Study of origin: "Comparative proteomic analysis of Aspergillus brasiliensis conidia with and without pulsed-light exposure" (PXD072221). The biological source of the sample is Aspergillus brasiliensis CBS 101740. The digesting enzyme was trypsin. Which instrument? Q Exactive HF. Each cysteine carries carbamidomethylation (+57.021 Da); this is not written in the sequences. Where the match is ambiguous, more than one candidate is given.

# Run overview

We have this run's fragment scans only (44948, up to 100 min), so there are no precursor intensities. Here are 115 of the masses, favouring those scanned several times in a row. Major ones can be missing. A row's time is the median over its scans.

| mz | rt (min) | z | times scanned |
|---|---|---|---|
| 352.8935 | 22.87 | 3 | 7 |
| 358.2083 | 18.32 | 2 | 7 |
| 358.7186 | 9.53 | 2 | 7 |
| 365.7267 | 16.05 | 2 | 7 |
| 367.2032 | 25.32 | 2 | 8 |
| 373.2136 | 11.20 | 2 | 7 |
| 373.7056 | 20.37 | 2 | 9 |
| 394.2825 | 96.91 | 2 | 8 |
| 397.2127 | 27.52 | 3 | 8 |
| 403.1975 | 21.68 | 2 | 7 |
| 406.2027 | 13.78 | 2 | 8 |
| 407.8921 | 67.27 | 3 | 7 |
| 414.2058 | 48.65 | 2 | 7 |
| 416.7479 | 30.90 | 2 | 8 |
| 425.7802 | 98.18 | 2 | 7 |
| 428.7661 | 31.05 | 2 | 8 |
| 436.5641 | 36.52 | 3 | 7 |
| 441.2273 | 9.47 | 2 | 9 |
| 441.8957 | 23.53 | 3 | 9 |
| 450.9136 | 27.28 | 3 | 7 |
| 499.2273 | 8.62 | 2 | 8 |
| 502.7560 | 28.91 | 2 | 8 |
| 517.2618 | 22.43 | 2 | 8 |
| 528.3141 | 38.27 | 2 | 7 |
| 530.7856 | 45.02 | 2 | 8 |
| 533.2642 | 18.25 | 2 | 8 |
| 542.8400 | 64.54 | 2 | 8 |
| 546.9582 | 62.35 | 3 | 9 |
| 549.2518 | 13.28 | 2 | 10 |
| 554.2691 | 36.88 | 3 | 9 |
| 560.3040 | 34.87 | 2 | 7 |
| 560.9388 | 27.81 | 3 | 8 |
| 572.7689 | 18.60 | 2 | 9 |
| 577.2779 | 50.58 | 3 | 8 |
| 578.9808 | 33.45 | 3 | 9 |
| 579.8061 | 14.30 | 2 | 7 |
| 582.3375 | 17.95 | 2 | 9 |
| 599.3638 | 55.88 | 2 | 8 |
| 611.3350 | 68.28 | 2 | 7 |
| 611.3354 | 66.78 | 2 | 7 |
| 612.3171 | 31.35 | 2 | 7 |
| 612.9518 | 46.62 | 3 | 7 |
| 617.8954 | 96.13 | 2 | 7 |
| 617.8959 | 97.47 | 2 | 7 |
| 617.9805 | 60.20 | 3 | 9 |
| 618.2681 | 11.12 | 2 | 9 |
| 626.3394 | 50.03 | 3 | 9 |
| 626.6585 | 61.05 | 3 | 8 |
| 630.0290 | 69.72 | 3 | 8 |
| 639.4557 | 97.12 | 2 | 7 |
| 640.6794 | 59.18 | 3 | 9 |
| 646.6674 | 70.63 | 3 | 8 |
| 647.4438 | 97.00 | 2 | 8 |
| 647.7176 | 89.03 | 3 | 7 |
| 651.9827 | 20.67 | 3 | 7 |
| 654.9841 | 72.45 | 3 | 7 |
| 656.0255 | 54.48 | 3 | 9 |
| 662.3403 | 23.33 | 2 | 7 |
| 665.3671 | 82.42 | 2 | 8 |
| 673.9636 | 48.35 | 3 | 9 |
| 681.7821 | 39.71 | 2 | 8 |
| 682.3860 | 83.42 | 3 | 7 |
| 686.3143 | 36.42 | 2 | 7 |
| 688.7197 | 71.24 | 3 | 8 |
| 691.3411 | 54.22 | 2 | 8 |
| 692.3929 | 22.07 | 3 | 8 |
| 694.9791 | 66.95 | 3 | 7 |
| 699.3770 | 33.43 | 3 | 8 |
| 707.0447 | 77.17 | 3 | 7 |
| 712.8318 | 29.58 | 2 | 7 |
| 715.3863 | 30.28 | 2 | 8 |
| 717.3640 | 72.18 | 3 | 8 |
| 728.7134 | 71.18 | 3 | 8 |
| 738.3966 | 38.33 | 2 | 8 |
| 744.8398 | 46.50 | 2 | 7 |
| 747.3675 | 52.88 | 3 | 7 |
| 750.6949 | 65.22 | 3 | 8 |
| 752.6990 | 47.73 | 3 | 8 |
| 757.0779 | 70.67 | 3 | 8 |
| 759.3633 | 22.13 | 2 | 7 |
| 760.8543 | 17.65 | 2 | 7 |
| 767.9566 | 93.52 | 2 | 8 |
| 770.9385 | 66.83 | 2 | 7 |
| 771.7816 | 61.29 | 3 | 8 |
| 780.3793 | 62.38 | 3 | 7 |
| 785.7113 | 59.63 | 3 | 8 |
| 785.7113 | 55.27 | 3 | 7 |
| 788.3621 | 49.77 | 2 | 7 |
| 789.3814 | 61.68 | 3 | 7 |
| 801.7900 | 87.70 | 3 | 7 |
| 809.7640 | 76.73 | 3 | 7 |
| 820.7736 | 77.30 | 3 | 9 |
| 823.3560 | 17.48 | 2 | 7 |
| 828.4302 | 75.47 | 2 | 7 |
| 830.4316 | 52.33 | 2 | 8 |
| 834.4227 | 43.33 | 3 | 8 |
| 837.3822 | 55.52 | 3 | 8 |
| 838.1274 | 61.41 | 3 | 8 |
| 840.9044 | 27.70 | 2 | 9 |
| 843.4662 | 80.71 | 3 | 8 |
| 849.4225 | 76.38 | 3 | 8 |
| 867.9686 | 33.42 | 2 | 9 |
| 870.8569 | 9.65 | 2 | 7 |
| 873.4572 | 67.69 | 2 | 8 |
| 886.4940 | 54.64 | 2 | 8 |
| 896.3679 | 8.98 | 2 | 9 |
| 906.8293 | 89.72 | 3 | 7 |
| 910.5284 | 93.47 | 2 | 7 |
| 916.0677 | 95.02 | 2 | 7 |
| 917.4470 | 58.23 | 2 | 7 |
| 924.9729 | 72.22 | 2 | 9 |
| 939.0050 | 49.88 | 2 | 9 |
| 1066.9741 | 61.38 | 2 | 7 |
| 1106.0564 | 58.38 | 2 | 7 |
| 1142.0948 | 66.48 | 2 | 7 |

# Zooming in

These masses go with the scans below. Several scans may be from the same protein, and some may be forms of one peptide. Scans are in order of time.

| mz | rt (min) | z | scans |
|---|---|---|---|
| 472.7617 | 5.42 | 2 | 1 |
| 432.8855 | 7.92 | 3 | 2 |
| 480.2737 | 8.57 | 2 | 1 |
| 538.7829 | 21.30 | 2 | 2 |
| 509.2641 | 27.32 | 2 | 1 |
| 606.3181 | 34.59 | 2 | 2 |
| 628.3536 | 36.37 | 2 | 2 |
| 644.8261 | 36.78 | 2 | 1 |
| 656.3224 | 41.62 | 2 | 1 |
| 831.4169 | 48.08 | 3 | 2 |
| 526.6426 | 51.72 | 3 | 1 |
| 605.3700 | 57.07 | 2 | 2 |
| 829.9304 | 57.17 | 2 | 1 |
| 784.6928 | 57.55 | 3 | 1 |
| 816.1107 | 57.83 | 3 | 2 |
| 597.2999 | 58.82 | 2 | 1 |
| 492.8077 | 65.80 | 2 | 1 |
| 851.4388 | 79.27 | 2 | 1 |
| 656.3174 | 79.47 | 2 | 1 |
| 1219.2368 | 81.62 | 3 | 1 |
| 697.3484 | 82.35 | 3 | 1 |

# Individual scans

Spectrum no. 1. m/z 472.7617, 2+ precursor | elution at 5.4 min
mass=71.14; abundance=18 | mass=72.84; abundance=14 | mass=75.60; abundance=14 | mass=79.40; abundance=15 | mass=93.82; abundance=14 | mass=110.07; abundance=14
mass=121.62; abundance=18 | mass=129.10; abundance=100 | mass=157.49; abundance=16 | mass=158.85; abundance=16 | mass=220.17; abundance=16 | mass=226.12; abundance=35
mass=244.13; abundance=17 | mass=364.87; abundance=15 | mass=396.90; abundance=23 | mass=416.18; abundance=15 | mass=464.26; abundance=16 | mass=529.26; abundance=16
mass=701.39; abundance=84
Fragment assignments:
  701.39 y7
  244.13 b2
  226.12 b2-H2O
  464.26 p-NH3^2
Sequence: DKGSTIPAR - possible, 60%
Source protein: RNA helicase (ASPBRDRAFT_42964, A0A1L9UIZ0), if the peptide is right

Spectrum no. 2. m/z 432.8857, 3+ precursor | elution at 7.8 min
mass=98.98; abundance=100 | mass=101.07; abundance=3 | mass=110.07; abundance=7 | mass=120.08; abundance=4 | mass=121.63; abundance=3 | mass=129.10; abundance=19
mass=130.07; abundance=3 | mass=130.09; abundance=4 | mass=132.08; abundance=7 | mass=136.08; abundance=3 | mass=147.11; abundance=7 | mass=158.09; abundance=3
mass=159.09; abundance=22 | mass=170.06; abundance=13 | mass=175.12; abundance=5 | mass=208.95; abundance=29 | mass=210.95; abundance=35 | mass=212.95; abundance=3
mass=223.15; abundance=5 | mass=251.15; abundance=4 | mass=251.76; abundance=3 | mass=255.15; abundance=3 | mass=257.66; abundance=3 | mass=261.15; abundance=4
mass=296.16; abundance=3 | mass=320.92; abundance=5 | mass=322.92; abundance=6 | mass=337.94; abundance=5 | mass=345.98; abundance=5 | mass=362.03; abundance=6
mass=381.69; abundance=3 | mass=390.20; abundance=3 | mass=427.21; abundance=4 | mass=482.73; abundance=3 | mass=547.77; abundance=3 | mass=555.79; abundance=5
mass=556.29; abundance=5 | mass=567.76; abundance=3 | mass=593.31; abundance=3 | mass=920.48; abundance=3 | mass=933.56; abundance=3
Fragment assignments:
  147.11 y1
  261.15 y2
  390.20 y3
  555.79 y9^2
  129.10 y1-H2O
  130.09 y1-NH3
  381.69 b6-NH3^2
  427.21 p-NH3^3
  101.07 immonium Q
  110.07 immonium H
  159.09 immonium W
  556.29 y9^2 13C
Sequence: WADRLHQENK - probable, 90%
Source protein: Aspergillus nuclease S(1) (ASPBRDRAFT_167619, A0A1L9V2S2)

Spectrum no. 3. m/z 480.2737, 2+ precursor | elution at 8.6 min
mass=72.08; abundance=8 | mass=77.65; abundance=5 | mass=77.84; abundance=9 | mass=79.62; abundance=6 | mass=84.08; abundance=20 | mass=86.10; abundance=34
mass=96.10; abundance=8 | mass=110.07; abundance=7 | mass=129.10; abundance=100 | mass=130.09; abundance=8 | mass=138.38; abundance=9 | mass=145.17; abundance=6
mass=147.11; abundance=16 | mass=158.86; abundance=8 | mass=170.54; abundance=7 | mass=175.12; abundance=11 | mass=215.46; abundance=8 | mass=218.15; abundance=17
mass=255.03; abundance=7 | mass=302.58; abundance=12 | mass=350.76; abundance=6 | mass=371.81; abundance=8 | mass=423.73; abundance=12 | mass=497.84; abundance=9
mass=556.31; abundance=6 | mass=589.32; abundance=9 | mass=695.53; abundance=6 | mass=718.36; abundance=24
Fragment assignments: nothing assigned
Sequence: not identified

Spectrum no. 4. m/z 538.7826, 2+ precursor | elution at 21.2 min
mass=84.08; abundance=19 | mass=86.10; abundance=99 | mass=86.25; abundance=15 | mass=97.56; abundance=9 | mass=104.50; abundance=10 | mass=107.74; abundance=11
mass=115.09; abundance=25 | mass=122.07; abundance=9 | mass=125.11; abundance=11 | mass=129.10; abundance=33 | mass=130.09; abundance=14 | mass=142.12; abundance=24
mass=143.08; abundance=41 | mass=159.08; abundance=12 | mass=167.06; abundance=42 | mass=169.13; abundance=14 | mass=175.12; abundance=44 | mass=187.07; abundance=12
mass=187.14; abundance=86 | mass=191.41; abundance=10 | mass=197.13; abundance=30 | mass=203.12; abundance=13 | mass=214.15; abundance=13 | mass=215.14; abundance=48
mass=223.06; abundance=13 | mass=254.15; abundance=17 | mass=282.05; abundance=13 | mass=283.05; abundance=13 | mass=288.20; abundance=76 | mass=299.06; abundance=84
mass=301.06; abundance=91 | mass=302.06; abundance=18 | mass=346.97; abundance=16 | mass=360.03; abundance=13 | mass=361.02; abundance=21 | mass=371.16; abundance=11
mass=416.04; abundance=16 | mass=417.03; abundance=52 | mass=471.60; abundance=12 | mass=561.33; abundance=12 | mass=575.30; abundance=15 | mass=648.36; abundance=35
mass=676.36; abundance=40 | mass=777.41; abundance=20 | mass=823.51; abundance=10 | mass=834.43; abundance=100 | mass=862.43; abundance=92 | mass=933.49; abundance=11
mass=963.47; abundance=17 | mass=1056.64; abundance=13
Fragment assignments:
  175.12 y1
  288.20 y2
  676.36 y6
  862.43 y8
  963.47 y9
  215.14 b2
  197.13 b2-H2O
  254.15 b3-H2O
  187.14 a2
  86.10 immonium L/I
Sequence: LTGETTADLR - confident, 99%
Source protein: RNA helicase (ASPBRDRAFT_42964, A0A1L9UIZ0)

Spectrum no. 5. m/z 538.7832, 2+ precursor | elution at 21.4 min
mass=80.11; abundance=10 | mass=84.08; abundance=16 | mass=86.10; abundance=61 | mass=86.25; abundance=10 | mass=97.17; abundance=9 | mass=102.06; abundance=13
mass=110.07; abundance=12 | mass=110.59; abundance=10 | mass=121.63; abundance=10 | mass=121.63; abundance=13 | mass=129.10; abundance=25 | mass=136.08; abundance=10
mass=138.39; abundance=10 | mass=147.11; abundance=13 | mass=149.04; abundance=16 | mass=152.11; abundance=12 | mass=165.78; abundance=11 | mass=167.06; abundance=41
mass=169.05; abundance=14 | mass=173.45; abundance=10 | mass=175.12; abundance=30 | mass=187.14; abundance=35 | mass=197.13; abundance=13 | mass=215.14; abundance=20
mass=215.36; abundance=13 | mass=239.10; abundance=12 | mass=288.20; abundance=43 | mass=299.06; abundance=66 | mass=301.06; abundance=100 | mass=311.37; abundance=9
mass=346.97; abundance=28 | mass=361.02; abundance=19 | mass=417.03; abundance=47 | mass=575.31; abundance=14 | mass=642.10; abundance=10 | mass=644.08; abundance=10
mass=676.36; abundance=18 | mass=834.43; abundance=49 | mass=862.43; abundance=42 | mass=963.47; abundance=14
Same precursor as scan 4 and at about the same time. Shared peaks include that scan's b2, y1, y2, y6, y8 and y9.
Fragment assignments:
  175.12 y1
  288.20 y2
  575.31 y5
  676.36 y6
  862.43 y8
  963.47 y9
  215.14 b2
  197.13 b2-H2O
  187.14 a2
  86.10 immonium L/I
  102.06 immonium E
Sequence: LTGETTADLR - confident, 99%
Source protein: RNA helicase (ASPBRDRAFT_42964, A0A1L9UIZ0)

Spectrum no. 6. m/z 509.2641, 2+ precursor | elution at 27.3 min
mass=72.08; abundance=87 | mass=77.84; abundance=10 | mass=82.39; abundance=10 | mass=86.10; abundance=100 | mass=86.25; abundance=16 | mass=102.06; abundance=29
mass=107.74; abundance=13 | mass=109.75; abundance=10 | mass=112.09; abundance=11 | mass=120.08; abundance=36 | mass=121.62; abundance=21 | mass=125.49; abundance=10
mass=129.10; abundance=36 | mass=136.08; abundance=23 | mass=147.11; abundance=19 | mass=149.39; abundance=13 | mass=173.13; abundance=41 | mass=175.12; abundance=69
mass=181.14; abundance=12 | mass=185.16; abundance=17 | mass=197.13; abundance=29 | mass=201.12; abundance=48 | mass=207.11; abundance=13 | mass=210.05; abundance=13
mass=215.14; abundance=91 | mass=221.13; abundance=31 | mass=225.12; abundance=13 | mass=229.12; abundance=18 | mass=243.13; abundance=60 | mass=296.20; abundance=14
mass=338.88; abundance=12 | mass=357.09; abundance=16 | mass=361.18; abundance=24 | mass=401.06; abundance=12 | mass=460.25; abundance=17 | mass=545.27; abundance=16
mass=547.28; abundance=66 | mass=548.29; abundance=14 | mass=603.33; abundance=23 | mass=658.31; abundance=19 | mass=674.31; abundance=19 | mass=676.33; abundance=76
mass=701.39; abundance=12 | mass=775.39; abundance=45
Fragment assignments:
  175.12 y1
  361.18 y3
  460.25 y4
  547.28 y5
  676.33 y6
  775.39 y7
  243.13 b2
  658.31 y6-H2O
  225.12 b2-H2O
  102.06 a1
  215.14 a2
  201.12 internal VE-CO
  229.12 internal VE
  72.08 immonium V
  86.10 immonium L/I
  112.09 immonium R-NH3
Sequence: ELVESVADR - confident, 99%
Source protein: Tubulin alpha chain (ASPBRDRAFT_57527, A0A1L9UBJ2)

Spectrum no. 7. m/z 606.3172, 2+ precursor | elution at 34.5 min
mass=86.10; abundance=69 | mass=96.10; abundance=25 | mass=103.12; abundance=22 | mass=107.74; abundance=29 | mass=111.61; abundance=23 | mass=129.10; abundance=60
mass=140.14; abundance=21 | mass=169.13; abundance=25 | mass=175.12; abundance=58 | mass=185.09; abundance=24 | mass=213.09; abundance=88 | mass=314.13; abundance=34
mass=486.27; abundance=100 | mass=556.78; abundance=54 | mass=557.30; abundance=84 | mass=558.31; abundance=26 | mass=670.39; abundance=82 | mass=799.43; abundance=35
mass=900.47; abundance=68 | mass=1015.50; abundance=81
Fragment assignments:
  175.12 y1
  486.27 y4
  557.30 y5
  670.39 y6
  799.43 y7
  900.47 y8
  1015.50 y9
  556.78 y10^2
  169.13 a2
  185.09 internal PD-CO
  213.09 internal PD
  86.10 immonium L/I
Sequence: VPDTELAPVDR - confident, 99%
Source protein: Tubulin alpha chain (ASPBRDRAFT_57527, A0A1L9UBJ2)

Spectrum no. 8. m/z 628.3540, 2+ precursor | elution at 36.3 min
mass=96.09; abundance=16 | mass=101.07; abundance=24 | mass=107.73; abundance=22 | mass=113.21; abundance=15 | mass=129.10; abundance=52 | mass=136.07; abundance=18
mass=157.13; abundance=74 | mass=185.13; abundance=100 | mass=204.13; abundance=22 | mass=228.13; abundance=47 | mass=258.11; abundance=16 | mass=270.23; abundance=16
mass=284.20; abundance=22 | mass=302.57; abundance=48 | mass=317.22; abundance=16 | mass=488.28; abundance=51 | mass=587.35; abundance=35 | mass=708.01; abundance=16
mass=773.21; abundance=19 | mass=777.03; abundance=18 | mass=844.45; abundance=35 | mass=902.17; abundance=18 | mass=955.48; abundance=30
Fragment assignments:
  204.13 y2
  317.22 y3
  488.28 y5
  587.35 y6
  844.45 y8
  185.13 b2
  284.20 b3
  129.10 y1-H2O
  955.48 y9-NH3
  157.13 a2
  228.13 internal VQ
  258.11 internal QE
  101.07 immonium Q
Sequence: ALVQEQVGNLGK - confident, 99%
Source protein: RNA helicase (ASPBRDRAFT_42964, A0A1L9UIZ0)

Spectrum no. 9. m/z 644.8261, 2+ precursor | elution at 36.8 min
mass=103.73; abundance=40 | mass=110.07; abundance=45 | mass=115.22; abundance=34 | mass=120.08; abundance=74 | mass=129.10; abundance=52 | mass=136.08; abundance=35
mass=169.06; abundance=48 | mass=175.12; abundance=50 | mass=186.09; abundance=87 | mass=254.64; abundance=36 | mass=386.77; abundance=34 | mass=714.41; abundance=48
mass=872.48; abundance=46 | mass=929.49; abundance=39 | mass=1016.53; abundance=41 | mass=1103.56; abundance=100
Fragment assignments:
  175.12 y1
  872.48 y7
  1016.53 y9
  1103.56 y10
  186.09 b2
  169.06 b2-NH3
Sequence: GQSSGDVQELIR - probable, 90%
Source protein: Histidine biosynthesis trifunctional protein (ASPBRDRAFT_27361, A0A1L9URY9)

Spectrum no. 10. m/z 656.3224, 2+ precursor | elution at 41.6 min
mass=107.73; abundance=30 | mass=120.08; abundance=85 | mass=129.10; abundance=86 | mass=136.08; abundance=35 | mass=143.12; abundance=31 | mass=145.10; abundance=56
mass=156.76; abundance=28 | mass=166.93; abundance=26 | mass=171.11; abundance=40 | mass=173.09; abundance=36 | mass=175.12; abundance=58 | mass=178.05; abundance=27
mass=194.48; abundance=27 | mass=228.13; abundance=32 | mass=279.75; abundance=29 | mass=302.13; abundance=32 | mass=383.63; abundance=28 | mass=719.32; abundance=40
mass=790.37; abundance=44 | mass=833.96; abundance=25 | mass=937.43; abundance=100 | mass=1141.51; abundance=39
Fragment assignments:
  175.12 y1
  719.32 y6
  790.37 y7
  937.43 y8
  1141.51 y10
  171.11 b2
  228.13 b3
  143.12 a2
  145.10 internal TA-CO
  173.09 internal TA
  302.13 internal ETA
  120.08 immonium F
Sequence: VAGFFAENETAR - confident, 99%
Source protein: Mitochondrial import inner membrane translocase subunit TIM44 (ASPBRDRAFT_122433, A0A1L9UQH9)

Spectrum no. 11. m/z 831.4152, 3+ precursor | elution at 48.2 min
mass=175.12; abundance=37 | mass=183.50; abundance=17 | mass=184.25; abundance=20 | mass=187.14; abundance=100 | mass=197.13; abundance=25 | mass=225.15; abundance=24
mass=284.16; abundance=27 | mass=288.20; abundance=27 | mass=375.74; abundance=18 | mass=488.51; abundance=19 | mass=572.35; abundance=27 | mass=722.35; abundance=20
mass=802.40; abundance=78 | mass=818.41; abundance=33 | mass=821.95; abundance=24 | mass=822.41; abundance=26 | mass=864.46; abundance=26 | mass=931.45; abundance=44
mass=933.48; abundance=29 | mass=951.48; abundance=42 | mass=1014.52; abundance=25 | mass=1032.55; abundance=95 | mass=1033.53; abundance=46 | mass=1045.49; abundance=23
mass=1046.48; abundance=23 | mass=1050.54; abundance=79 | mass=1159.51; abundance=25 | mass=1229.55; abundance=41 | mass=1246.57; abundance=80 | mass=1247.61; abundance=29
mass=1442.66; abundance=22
Fragment assignments:
  175.12 y1
  288.20 y2
  572.35 y5
  802.40 y7
  931.45 y8
  1045.49 y9
  1246.57 y11
  1442.66 y13
  864.46 b8
  951.48 b9
  1050.54 b10
  1229.55 y11-NH3
  197.13 b2-H2O
  933.48 b9-H2O
  1032.55 b10-H2O
  1033.53 b10-NH3
  187.14 a2
  284.16 internal SVP
Sequence: TIGNIVHESVPVSNNEDDNAVIR - probable, 90%
Source protein: serine--tRNA ligase (ASPBRDRAFT_184768, A0A1L9UAU1)

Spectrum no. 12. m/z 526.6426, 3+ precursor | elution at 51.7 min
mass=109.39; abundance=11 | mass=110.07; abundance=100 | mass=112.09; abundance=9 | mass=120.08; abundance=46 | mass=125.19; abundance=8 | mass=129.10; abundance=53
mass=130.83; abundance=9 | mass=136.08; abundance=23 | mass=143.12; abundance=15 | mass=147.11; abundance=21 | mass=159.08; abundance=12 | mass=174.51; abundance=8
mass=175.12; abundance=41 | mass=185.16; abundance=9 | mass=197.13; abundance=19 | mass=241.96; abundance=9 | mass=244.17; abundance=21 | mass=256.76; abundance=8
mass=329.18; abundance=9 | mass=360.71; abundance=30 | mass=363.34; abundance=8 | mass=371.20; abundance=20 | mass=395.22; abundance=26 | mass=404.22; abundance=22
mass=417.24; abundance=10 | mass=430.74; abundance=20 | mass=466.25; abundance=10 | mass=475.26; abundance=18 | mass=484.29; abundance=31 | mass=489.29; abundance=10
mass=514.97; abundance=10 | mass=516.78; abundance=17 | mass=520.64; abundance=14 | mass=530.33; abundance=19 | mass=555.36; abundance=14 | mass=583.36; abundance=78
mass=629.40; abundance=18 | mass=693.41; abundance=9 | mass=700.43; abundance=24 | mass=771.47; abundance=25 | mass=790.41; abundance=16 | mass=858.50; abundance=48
Fragment assignments:
  175.12 y1
  417.24 y3
  530.33 y4
  629.40 y5
  700.43 y6
  771.47 y7
  858.50 y8
  371.20 b3
  484.29 b4
  583.36 b5
  360.71 b6^2
  404.22 b7^2
  475.26 b9^2
  120.08 b2-NH3^2
  790.41 b7-NH3
  395.22 b7-H2O^2
  430.74 b8-H2O^2
  466.25 b9-H2O^2
  555.36 a5
  520.64 p-H2O^3
  159.08 internal SA
  329.18 internal SAAV
  110.07 immonium H
  112.09 immonium R-NH3
Sequence: RVDLVHSAAVILER - confident, 99%
Source protein: RNA helicase (ASPBRDRAFT_42964, A0A1L9UIZ0)

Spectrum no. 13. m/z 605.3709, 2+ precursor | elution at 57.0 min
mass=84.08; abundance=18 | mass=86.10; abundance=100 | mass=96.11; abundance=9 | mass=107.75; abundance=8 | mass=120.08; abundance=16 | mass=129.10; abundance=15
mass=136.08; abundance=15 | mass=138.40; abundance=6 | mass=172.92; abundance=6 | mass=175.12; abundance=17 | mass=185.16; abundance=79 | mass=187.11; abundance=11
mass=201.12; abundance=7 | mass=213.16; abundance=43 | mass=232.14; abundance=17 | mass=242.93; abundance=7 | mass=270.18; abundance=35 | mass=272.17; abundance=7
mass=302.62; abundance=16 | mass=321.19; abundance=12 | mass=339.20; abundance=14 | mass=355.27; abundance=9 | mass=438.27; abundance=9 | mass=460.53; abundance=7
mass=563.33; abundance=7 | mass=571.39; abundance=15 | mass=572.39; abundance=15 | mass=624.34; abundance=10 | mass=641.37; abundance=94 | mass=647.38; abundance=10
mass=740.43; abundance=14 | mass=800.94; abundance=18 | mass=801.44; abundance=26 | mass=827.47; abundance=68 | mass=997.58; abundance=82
Fragment assignments:
  175.12 y1
  641.37 y6
  321.19 y6^2
  740.43 y7
  827.47 y8
  997.58 y10
  213.16 b2
  270.18 b3
  624.34 y6-NH3
  185.16 a2
  187.11 internal SV
  201.12 internal LS
  86.10 immonium L/I
Sequence: IVGLSVPLANAR - confident, 99%
Source protein: RNA helicase (ASPBRDRAFT_42964, A0A1L9UIZ0)

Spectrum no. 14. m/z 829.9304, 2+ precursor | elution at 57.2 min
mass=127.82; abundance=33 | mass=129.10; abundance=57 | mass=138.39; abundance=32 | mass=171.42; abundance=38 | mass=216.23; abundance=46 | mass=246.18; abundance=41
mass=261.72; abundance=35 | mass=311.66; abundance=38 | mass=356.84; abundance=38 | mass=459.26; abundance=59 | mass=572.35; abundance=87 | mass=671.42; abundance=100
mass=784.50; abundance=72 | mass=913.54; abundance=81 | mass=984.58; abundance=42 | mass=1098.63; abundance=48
Fragment assignments:
  459.26 y4
  572.35 y5
  671.42 y6
  784.50 y7
  913.54 y8
  984.58 y9
  1098.63 y10
Sequence: LADNM(ox)NAEIVLGNIR - confident, 99%
Source protein: RNA helicase (ASPBRDRAFT_42964, A0A1L9UIZ0)

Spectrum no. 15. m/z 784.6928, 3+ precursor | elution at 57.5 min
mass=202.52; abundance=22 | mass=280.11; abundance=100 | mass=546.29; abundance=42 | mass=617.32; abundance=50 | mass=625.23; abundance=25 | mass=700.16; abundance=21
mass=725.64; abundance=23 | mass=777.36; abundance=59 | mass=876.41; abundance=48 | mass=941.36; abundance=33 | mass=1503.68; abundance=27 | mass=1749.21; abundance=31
Fragment assignments:
  546.29 y6
  617.32 y7
  777.36 y8
  876.41 y9
  1503.68 y15
  280.11 a2
Sequence: CFPSAFHDDGNILVCAPTGSGK as its M+2 isotope - possible, 55%; alternatively CFPSAFHDDGN(deam)ILVCAPTGSGK as its M+1 isotope - unlikely, 5%
Source protein: RNA helicase (ASPBRDRAFT_42964, A0A1L9UIZ0), if the peptide is right

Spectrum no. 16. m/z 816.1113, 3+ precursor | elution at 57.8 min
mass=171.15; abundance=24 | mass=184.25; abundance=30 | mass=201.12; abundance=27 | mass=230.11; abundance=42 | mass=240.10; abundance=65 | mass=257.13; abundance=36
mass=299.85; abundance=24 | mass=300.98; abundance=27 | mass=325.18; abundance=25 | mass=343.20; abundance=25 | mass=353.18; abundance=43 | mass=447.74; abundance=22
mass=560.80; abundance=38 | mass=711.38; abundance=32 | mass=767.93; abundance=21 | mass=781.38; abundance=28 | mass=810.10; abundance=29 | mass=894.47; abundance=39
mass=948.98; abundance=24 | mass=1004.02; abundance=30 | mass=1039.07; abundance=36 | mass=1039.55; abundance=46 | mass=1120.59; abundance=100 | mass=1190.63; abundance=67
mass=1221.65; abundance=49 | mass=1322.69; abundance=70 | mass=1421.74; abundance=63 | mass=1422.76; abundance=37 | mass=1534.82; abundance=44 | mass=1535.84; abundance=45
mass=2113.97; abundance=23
Fragment assignments:
  1120.59 y9
  560.80 y9^2
  1221.65 y10
  1322.69 y11
  1421.74 y12
  711.38 y12^2
  1534.82 y13
  767.93 y13^2
  1039.07 y18^2
  257.13 b2
  240.10 b2-NH3
  353.18 b3-NH3
  781.38 b7-H2O
  894.47 b8-H2O
  810.10 p-H2O^3
  201.12 internal VT
  230.11 internal TQ
  325.18 internal TQI-H2O
  343.20 internal TQI
  1535.84 y13 13C
Sequence: QQIAETQIIVTTPEKYDVITR - probable, 90%
Source protein: RNA helicase (ASPBRDRAFT_42964, A0A1L9UIZ0)

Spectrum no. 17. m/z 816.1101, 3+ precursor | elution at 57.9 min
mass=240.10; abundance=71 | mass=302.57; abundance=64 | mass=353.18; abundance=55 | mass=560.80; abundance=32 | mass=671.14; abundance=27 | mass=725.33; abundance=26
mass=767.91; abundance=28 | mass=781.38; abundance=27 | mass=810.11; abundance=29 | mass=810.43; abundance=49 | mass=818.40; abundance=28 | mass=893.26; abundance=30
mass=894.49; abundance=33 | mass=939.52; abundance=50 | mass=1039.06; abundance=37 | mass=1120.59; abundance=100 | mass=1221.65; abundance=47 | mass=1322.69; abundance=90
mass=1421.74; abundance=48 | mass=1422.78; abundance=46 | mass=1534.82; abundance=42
The same precursor as scan 16 and at about the same time. The peaks in common include scan 16's y9, y9^2, y10, y11, y12, y13, y13^2 and y18^2.
Fragment assignments:
  1120.59 y9
  560.80 y9^2
  1221.65 y10
  1322.69 y11
  1421.74 y12
  1534.82 y13
  767.91 y13^2
  1039.06 y18^2
  240.10 b2-NH3
  353.18 b3-NH3
  781.38 b7-H2O
  894.49 b8-H2O
  810.11 p-H2O^3
  810.43 p-NH3^3
Sequence: QQIAETQIIVTTPEKYDVITR - probable, 90%
Source protein: RNA helicase (ASPBRDRAFT_42964, A0A1L9UIZ0)

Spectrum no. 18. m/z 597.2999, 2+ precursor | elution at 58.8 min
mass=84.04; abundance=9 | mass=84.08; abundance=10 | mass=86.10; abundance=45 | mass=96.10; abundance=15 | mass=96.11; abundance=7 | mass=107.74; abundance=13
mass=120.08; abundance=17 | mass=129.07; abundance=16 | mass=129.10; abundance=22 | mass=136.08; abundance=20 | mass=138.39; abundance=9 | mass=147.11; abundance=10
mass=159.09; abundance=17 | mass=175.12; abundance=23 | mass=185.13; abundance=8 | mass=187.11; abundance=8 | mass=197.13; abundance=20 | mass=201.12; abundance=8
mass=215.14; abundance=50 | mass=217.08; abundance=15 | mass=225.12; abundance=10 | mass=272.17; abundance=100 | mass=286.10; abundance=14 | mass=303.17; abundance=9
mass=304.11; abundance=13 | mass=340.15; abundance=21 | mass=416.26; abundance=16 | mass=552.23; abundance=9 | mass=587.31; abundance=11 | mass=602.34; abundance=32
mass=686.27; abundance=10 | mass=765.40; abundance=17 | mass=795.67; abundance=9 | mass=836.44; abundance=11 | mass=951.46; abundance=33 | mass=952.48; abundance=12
Fragment assignments:
  175.12 y1
  303.17 y2
  416.26 y3
  602.34 y4
  765.40 y5
  836.44 y6
  951.46 y7
  225.12 b2-H2O
  340.15 b3-H2O
  215.14 a2
  84.04 immonium E-H2O
  86.10 immonium L/I
  136.08 immonium Y
  159.09 immonium W
Sequence: EIDAYWLQR - confident, 99%
Source protein: RNA helicase (ASPBRDRAFT_42964, A0A1L9UIZ0)

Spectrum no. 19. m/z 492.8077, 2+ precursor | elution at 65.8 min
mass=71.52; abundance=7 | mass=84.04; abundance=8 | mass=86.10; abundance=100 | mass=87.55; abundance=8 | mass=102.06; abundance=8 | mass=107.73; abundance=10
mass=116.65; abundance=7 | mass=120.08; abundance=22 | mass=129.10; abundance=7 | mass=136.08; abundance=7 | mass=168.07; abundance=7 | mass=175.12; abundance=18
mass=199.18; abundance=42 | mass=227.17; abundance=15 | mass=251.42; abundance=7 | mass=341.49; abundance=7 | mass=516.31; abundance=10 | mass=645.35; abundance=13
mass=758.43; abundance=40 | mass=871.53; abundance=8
Fragment assignments:
  175.12 y1
  516.31 y4
  645.35 y5
  758.43 y6
  871.53 y7
  227.17 b2
  199.18 a2
  84.04 immonium E-H2O
  86.10 immonium L/I
  102.06 immonium E
Sequence: LILEELVR - confident, 99%
Source protein: Sec1 family superfamily (ASPBRDRAFT_226627, A0A1L9UZK3)

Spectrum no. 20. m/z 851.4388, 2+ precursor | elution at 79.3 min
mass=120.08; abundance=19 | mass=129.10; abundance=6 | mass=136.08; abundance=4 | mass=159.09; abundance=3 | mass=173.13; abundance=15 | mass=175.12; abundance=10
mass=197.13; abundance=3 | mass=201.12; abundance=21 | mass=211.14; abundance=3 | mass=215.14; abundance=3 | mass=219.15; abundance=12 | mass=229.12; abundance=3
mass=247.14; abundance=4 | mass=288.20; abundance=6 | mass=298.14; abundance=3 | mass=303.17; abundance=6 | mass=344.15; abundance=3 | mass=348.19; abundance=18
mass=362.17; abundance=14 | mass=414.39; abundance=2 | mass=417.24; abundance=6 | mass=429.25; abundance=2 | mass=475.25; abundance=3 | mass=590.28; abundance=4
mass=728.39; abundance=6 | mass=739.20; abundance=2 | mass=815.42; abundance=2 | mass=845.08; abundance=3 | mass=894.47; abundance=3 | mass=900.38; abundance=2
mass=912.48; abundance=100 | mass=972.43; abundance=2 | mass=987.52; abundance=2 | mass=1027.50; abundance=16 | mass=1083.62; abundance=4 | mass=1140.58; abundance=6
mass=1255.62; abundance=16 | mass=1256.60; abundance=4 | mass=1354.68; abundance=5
Fragment assignments:
  175.12 y1
  288.20 y2
  417.24 y3
  728.39 y6
  815.42 y7
  912.48 y8
  1027.50 y9
  1140.58 y10
  1255.62 y11
  1354.68 y12
  201.12 b2
  348.19 b3
  894.47 y8-H2O
  429.25 b4-H2O
  173.13 a2
  197.13 internal PV
  219.15 internal FV-CO
  229.12 internal DL
  247.14 internal FV
  362.17 internal FVD
  475.25 internal IFVD
  120.08 immonium F
Sequence: SIFVDLDPSPVDEIR - confident, 99%
Source protein: Tubulin alpha chain (ASPBRDRAFT_57527, A0A1L9UBJ2)

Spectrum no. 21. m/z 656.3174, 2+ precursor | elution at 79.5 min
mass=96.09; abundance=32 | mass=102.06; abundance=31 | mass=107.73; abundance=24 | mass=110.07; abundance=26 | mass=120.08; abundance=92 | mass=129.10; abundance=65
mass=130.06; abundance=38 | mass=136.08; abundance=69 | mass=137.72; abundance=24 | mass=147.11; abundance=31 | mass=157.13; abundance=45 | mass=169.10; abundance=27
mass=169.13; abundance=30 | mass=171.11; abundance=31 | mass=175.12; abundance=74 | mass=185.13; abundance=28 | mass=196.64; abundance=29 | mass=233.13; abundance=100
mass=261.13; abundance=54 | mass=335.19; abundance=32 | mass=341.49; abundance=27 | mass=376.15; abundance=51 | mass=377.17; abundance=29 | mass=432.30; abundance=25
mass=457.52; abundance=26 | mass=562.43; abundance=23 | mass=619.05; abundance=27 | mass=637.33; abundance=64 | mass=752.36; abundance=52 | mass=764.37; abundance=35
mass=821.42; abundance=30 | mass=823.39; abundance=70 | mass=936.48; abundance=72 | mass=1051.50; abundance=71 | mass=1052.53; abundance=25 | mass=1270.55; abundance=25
Fragment assignments:
  175.12 y1
  377.17 y3
  637.33 y5
  752.36 y6
  823.39 y7
  936.48 y8
  1051.50 y9
  261.13 b2
  376.15 b3
  233.13 a2
  157.13 internal LA-CO
  185.13 internal LA
  120.08 immonium F
Sequence: M(ox)LDLADFISDR - confident, 99%
Source protein: serine--tRNA ligase (ASPBRDRAFT_184768, A0A1L9UAU1)

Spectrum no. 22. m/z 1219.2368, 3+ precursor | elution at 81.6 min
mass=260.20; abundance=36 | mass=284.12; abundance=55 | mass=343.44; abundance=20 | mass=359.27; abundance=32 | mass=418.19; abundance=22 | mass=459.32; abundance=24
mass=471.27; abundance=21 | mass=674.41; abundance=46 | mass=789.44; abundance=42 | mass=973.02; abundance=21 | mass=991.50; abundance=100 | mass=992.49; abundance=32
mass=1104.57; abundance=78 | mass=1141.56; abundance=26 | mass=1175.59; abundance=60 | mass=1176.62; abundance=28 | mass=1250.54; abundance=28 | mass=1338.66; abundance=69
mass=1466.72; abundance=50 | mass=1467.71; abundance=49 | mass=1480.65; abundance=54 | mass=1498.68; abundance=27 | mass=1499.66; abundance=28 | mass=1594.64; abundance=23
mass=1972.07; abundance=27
Fragment assignments: nothing assigned
Sequence: not identified

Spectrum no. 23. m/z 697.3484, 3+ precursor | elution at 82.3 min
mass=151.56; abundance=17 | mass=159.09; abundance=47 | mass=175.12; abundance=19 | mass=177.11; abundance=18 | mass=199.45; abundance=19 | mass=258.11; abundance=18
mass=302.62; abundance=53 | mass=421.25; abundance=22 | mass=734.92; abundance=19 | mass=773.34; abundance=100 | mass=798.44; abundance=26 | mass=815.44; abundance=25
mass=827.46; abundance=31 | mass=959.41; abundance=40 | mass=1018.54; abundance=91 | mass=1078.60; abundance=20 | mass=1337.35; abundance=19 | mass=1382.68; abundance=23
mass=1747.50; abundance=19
Fragment assignments:
  175.12 y1
  421.25 y3
  798.44 y6
  1018.54 y8
  773.34 b7
  959.41 b8
  159.09 immonium W
Sequence: TRDEGVDWLGYTYLFVR - probable, 90%
Source protein: RNA helicase (ASPBRDRAFT_42964, A0A1L9UIZ0)

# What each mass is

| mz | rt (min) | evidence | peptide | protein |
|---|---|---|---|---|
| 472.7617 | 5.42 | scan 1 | DKGSTIPAR (uncertain) | RNA helicase (A0A1L9UIZ0), if the peptide is right |
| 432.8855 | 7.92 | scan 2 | WADRLHQENK | Aspergillus nuclease S(1) (A0A1L9V2S2) |
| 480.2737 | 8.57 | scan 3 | not assigned | - |
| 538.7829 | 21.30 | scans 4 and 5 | LTGETTADLR | RNA helicase (A0A1L9UIZ0) |
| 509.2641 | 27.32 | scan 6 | ELVESVADR | Tubulin alpha chain (A0A1L9UBJ2) |
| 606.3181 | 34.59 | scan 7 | VPDTELAPVDR | Tubulin alpha chain (A0A1L9UBJ2) |
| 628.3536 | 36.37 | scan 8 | ALVQEQVGNLGK | RNA helicase (A0A1L9UIZ0) |
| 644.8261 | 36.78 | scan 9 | GQSSGDVQELIR | Histidine biosynthesis trifunctional protein (A0A1L9URY9) |
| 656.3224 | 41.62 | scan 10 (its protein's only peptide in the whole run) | VAGFFAENETAR | Mitochondrial import inner membrane translocase subunit TIM44 (A0A1L9UQH9) (rests on one peptide) |
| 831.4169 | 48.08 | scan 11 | TIGNIVHESVPVSNNEDDNAVIR | serine--tRNA ligase (A0A1L9UAU1) |
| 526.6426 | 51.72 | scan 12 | RVDLVHSAAVILER | RNA helicase (A0A1L9UIZ0) |
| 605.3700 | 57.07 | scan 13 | IVGLSVPLANAR | RNA helicase (A0A1L9UIZ0) |
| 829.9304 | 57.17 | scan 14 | LADNM(ox)NAEIVLGNIR | RNA helicase (A0A1L9UIZ0) |
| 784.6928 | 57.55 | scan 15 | CFPSAFHDDGNILVCAPTGSGK as its M+2 isotope (uncertain) | RNA helicase (A0A1L9UIZ0), if the peptide is right |
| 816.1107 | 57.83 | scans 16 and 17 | QQIAETQIIVTTPEKYDVITR | RNA helicase (A0A1L9UIZ0) |
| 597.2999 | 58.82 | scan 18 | EIDAYWLQR | RNA helicase (A0A1L9UIZ0) |
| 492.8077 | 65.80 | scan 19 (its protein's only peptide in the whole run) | LILEELVR | Sec1 family superfamily (A0A1L9UZK3) (rests on one peptide) |
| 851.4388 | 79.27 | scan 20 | SIFVDLDPSPVDEIR | Tubulin alpha chain (A0A1L9UBJ2) |
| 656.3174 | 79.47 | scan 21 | M(ox)LDLADFISDR | serine--tRNA ligase (A0A1L9UAU1) |
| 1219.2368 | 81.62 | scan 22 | not assigned | - |
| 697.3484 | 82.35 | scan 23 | TRDEGVDWLGYTYLFVR | RNA helicase (A0A1L9UIZ0) |

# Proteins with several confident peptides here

- Scans 4, 5, 8, 12, 13, 14, 16, 17, 18 and 23: 8 peptides of RNA helicase (ASPBRDRAFT_42964, A0A1L9UIZ0). These scans cover residues 305-313, 601-612, 633-653, 954-985, 1009-1022, 1467-1476 and 1546-1557 of its 2213 residues. Scans 1 and 15 may belong here too.
- Scans 6, 7 and 20: 3 peptides of Tubulin alpha chain (ASPBRDRAFT_57527, A0A1L9UBJ2). These scans cover residues 67-81, 115-123 and 370-380 of its 456 residues.
- Scans 11 and 21: 2 peptides of serine--tRNA ligase (ASPBRDRAFT_184768, A0A1L9UAU1). These scans cover residues 1-11 and 107-129 of its 474 residues.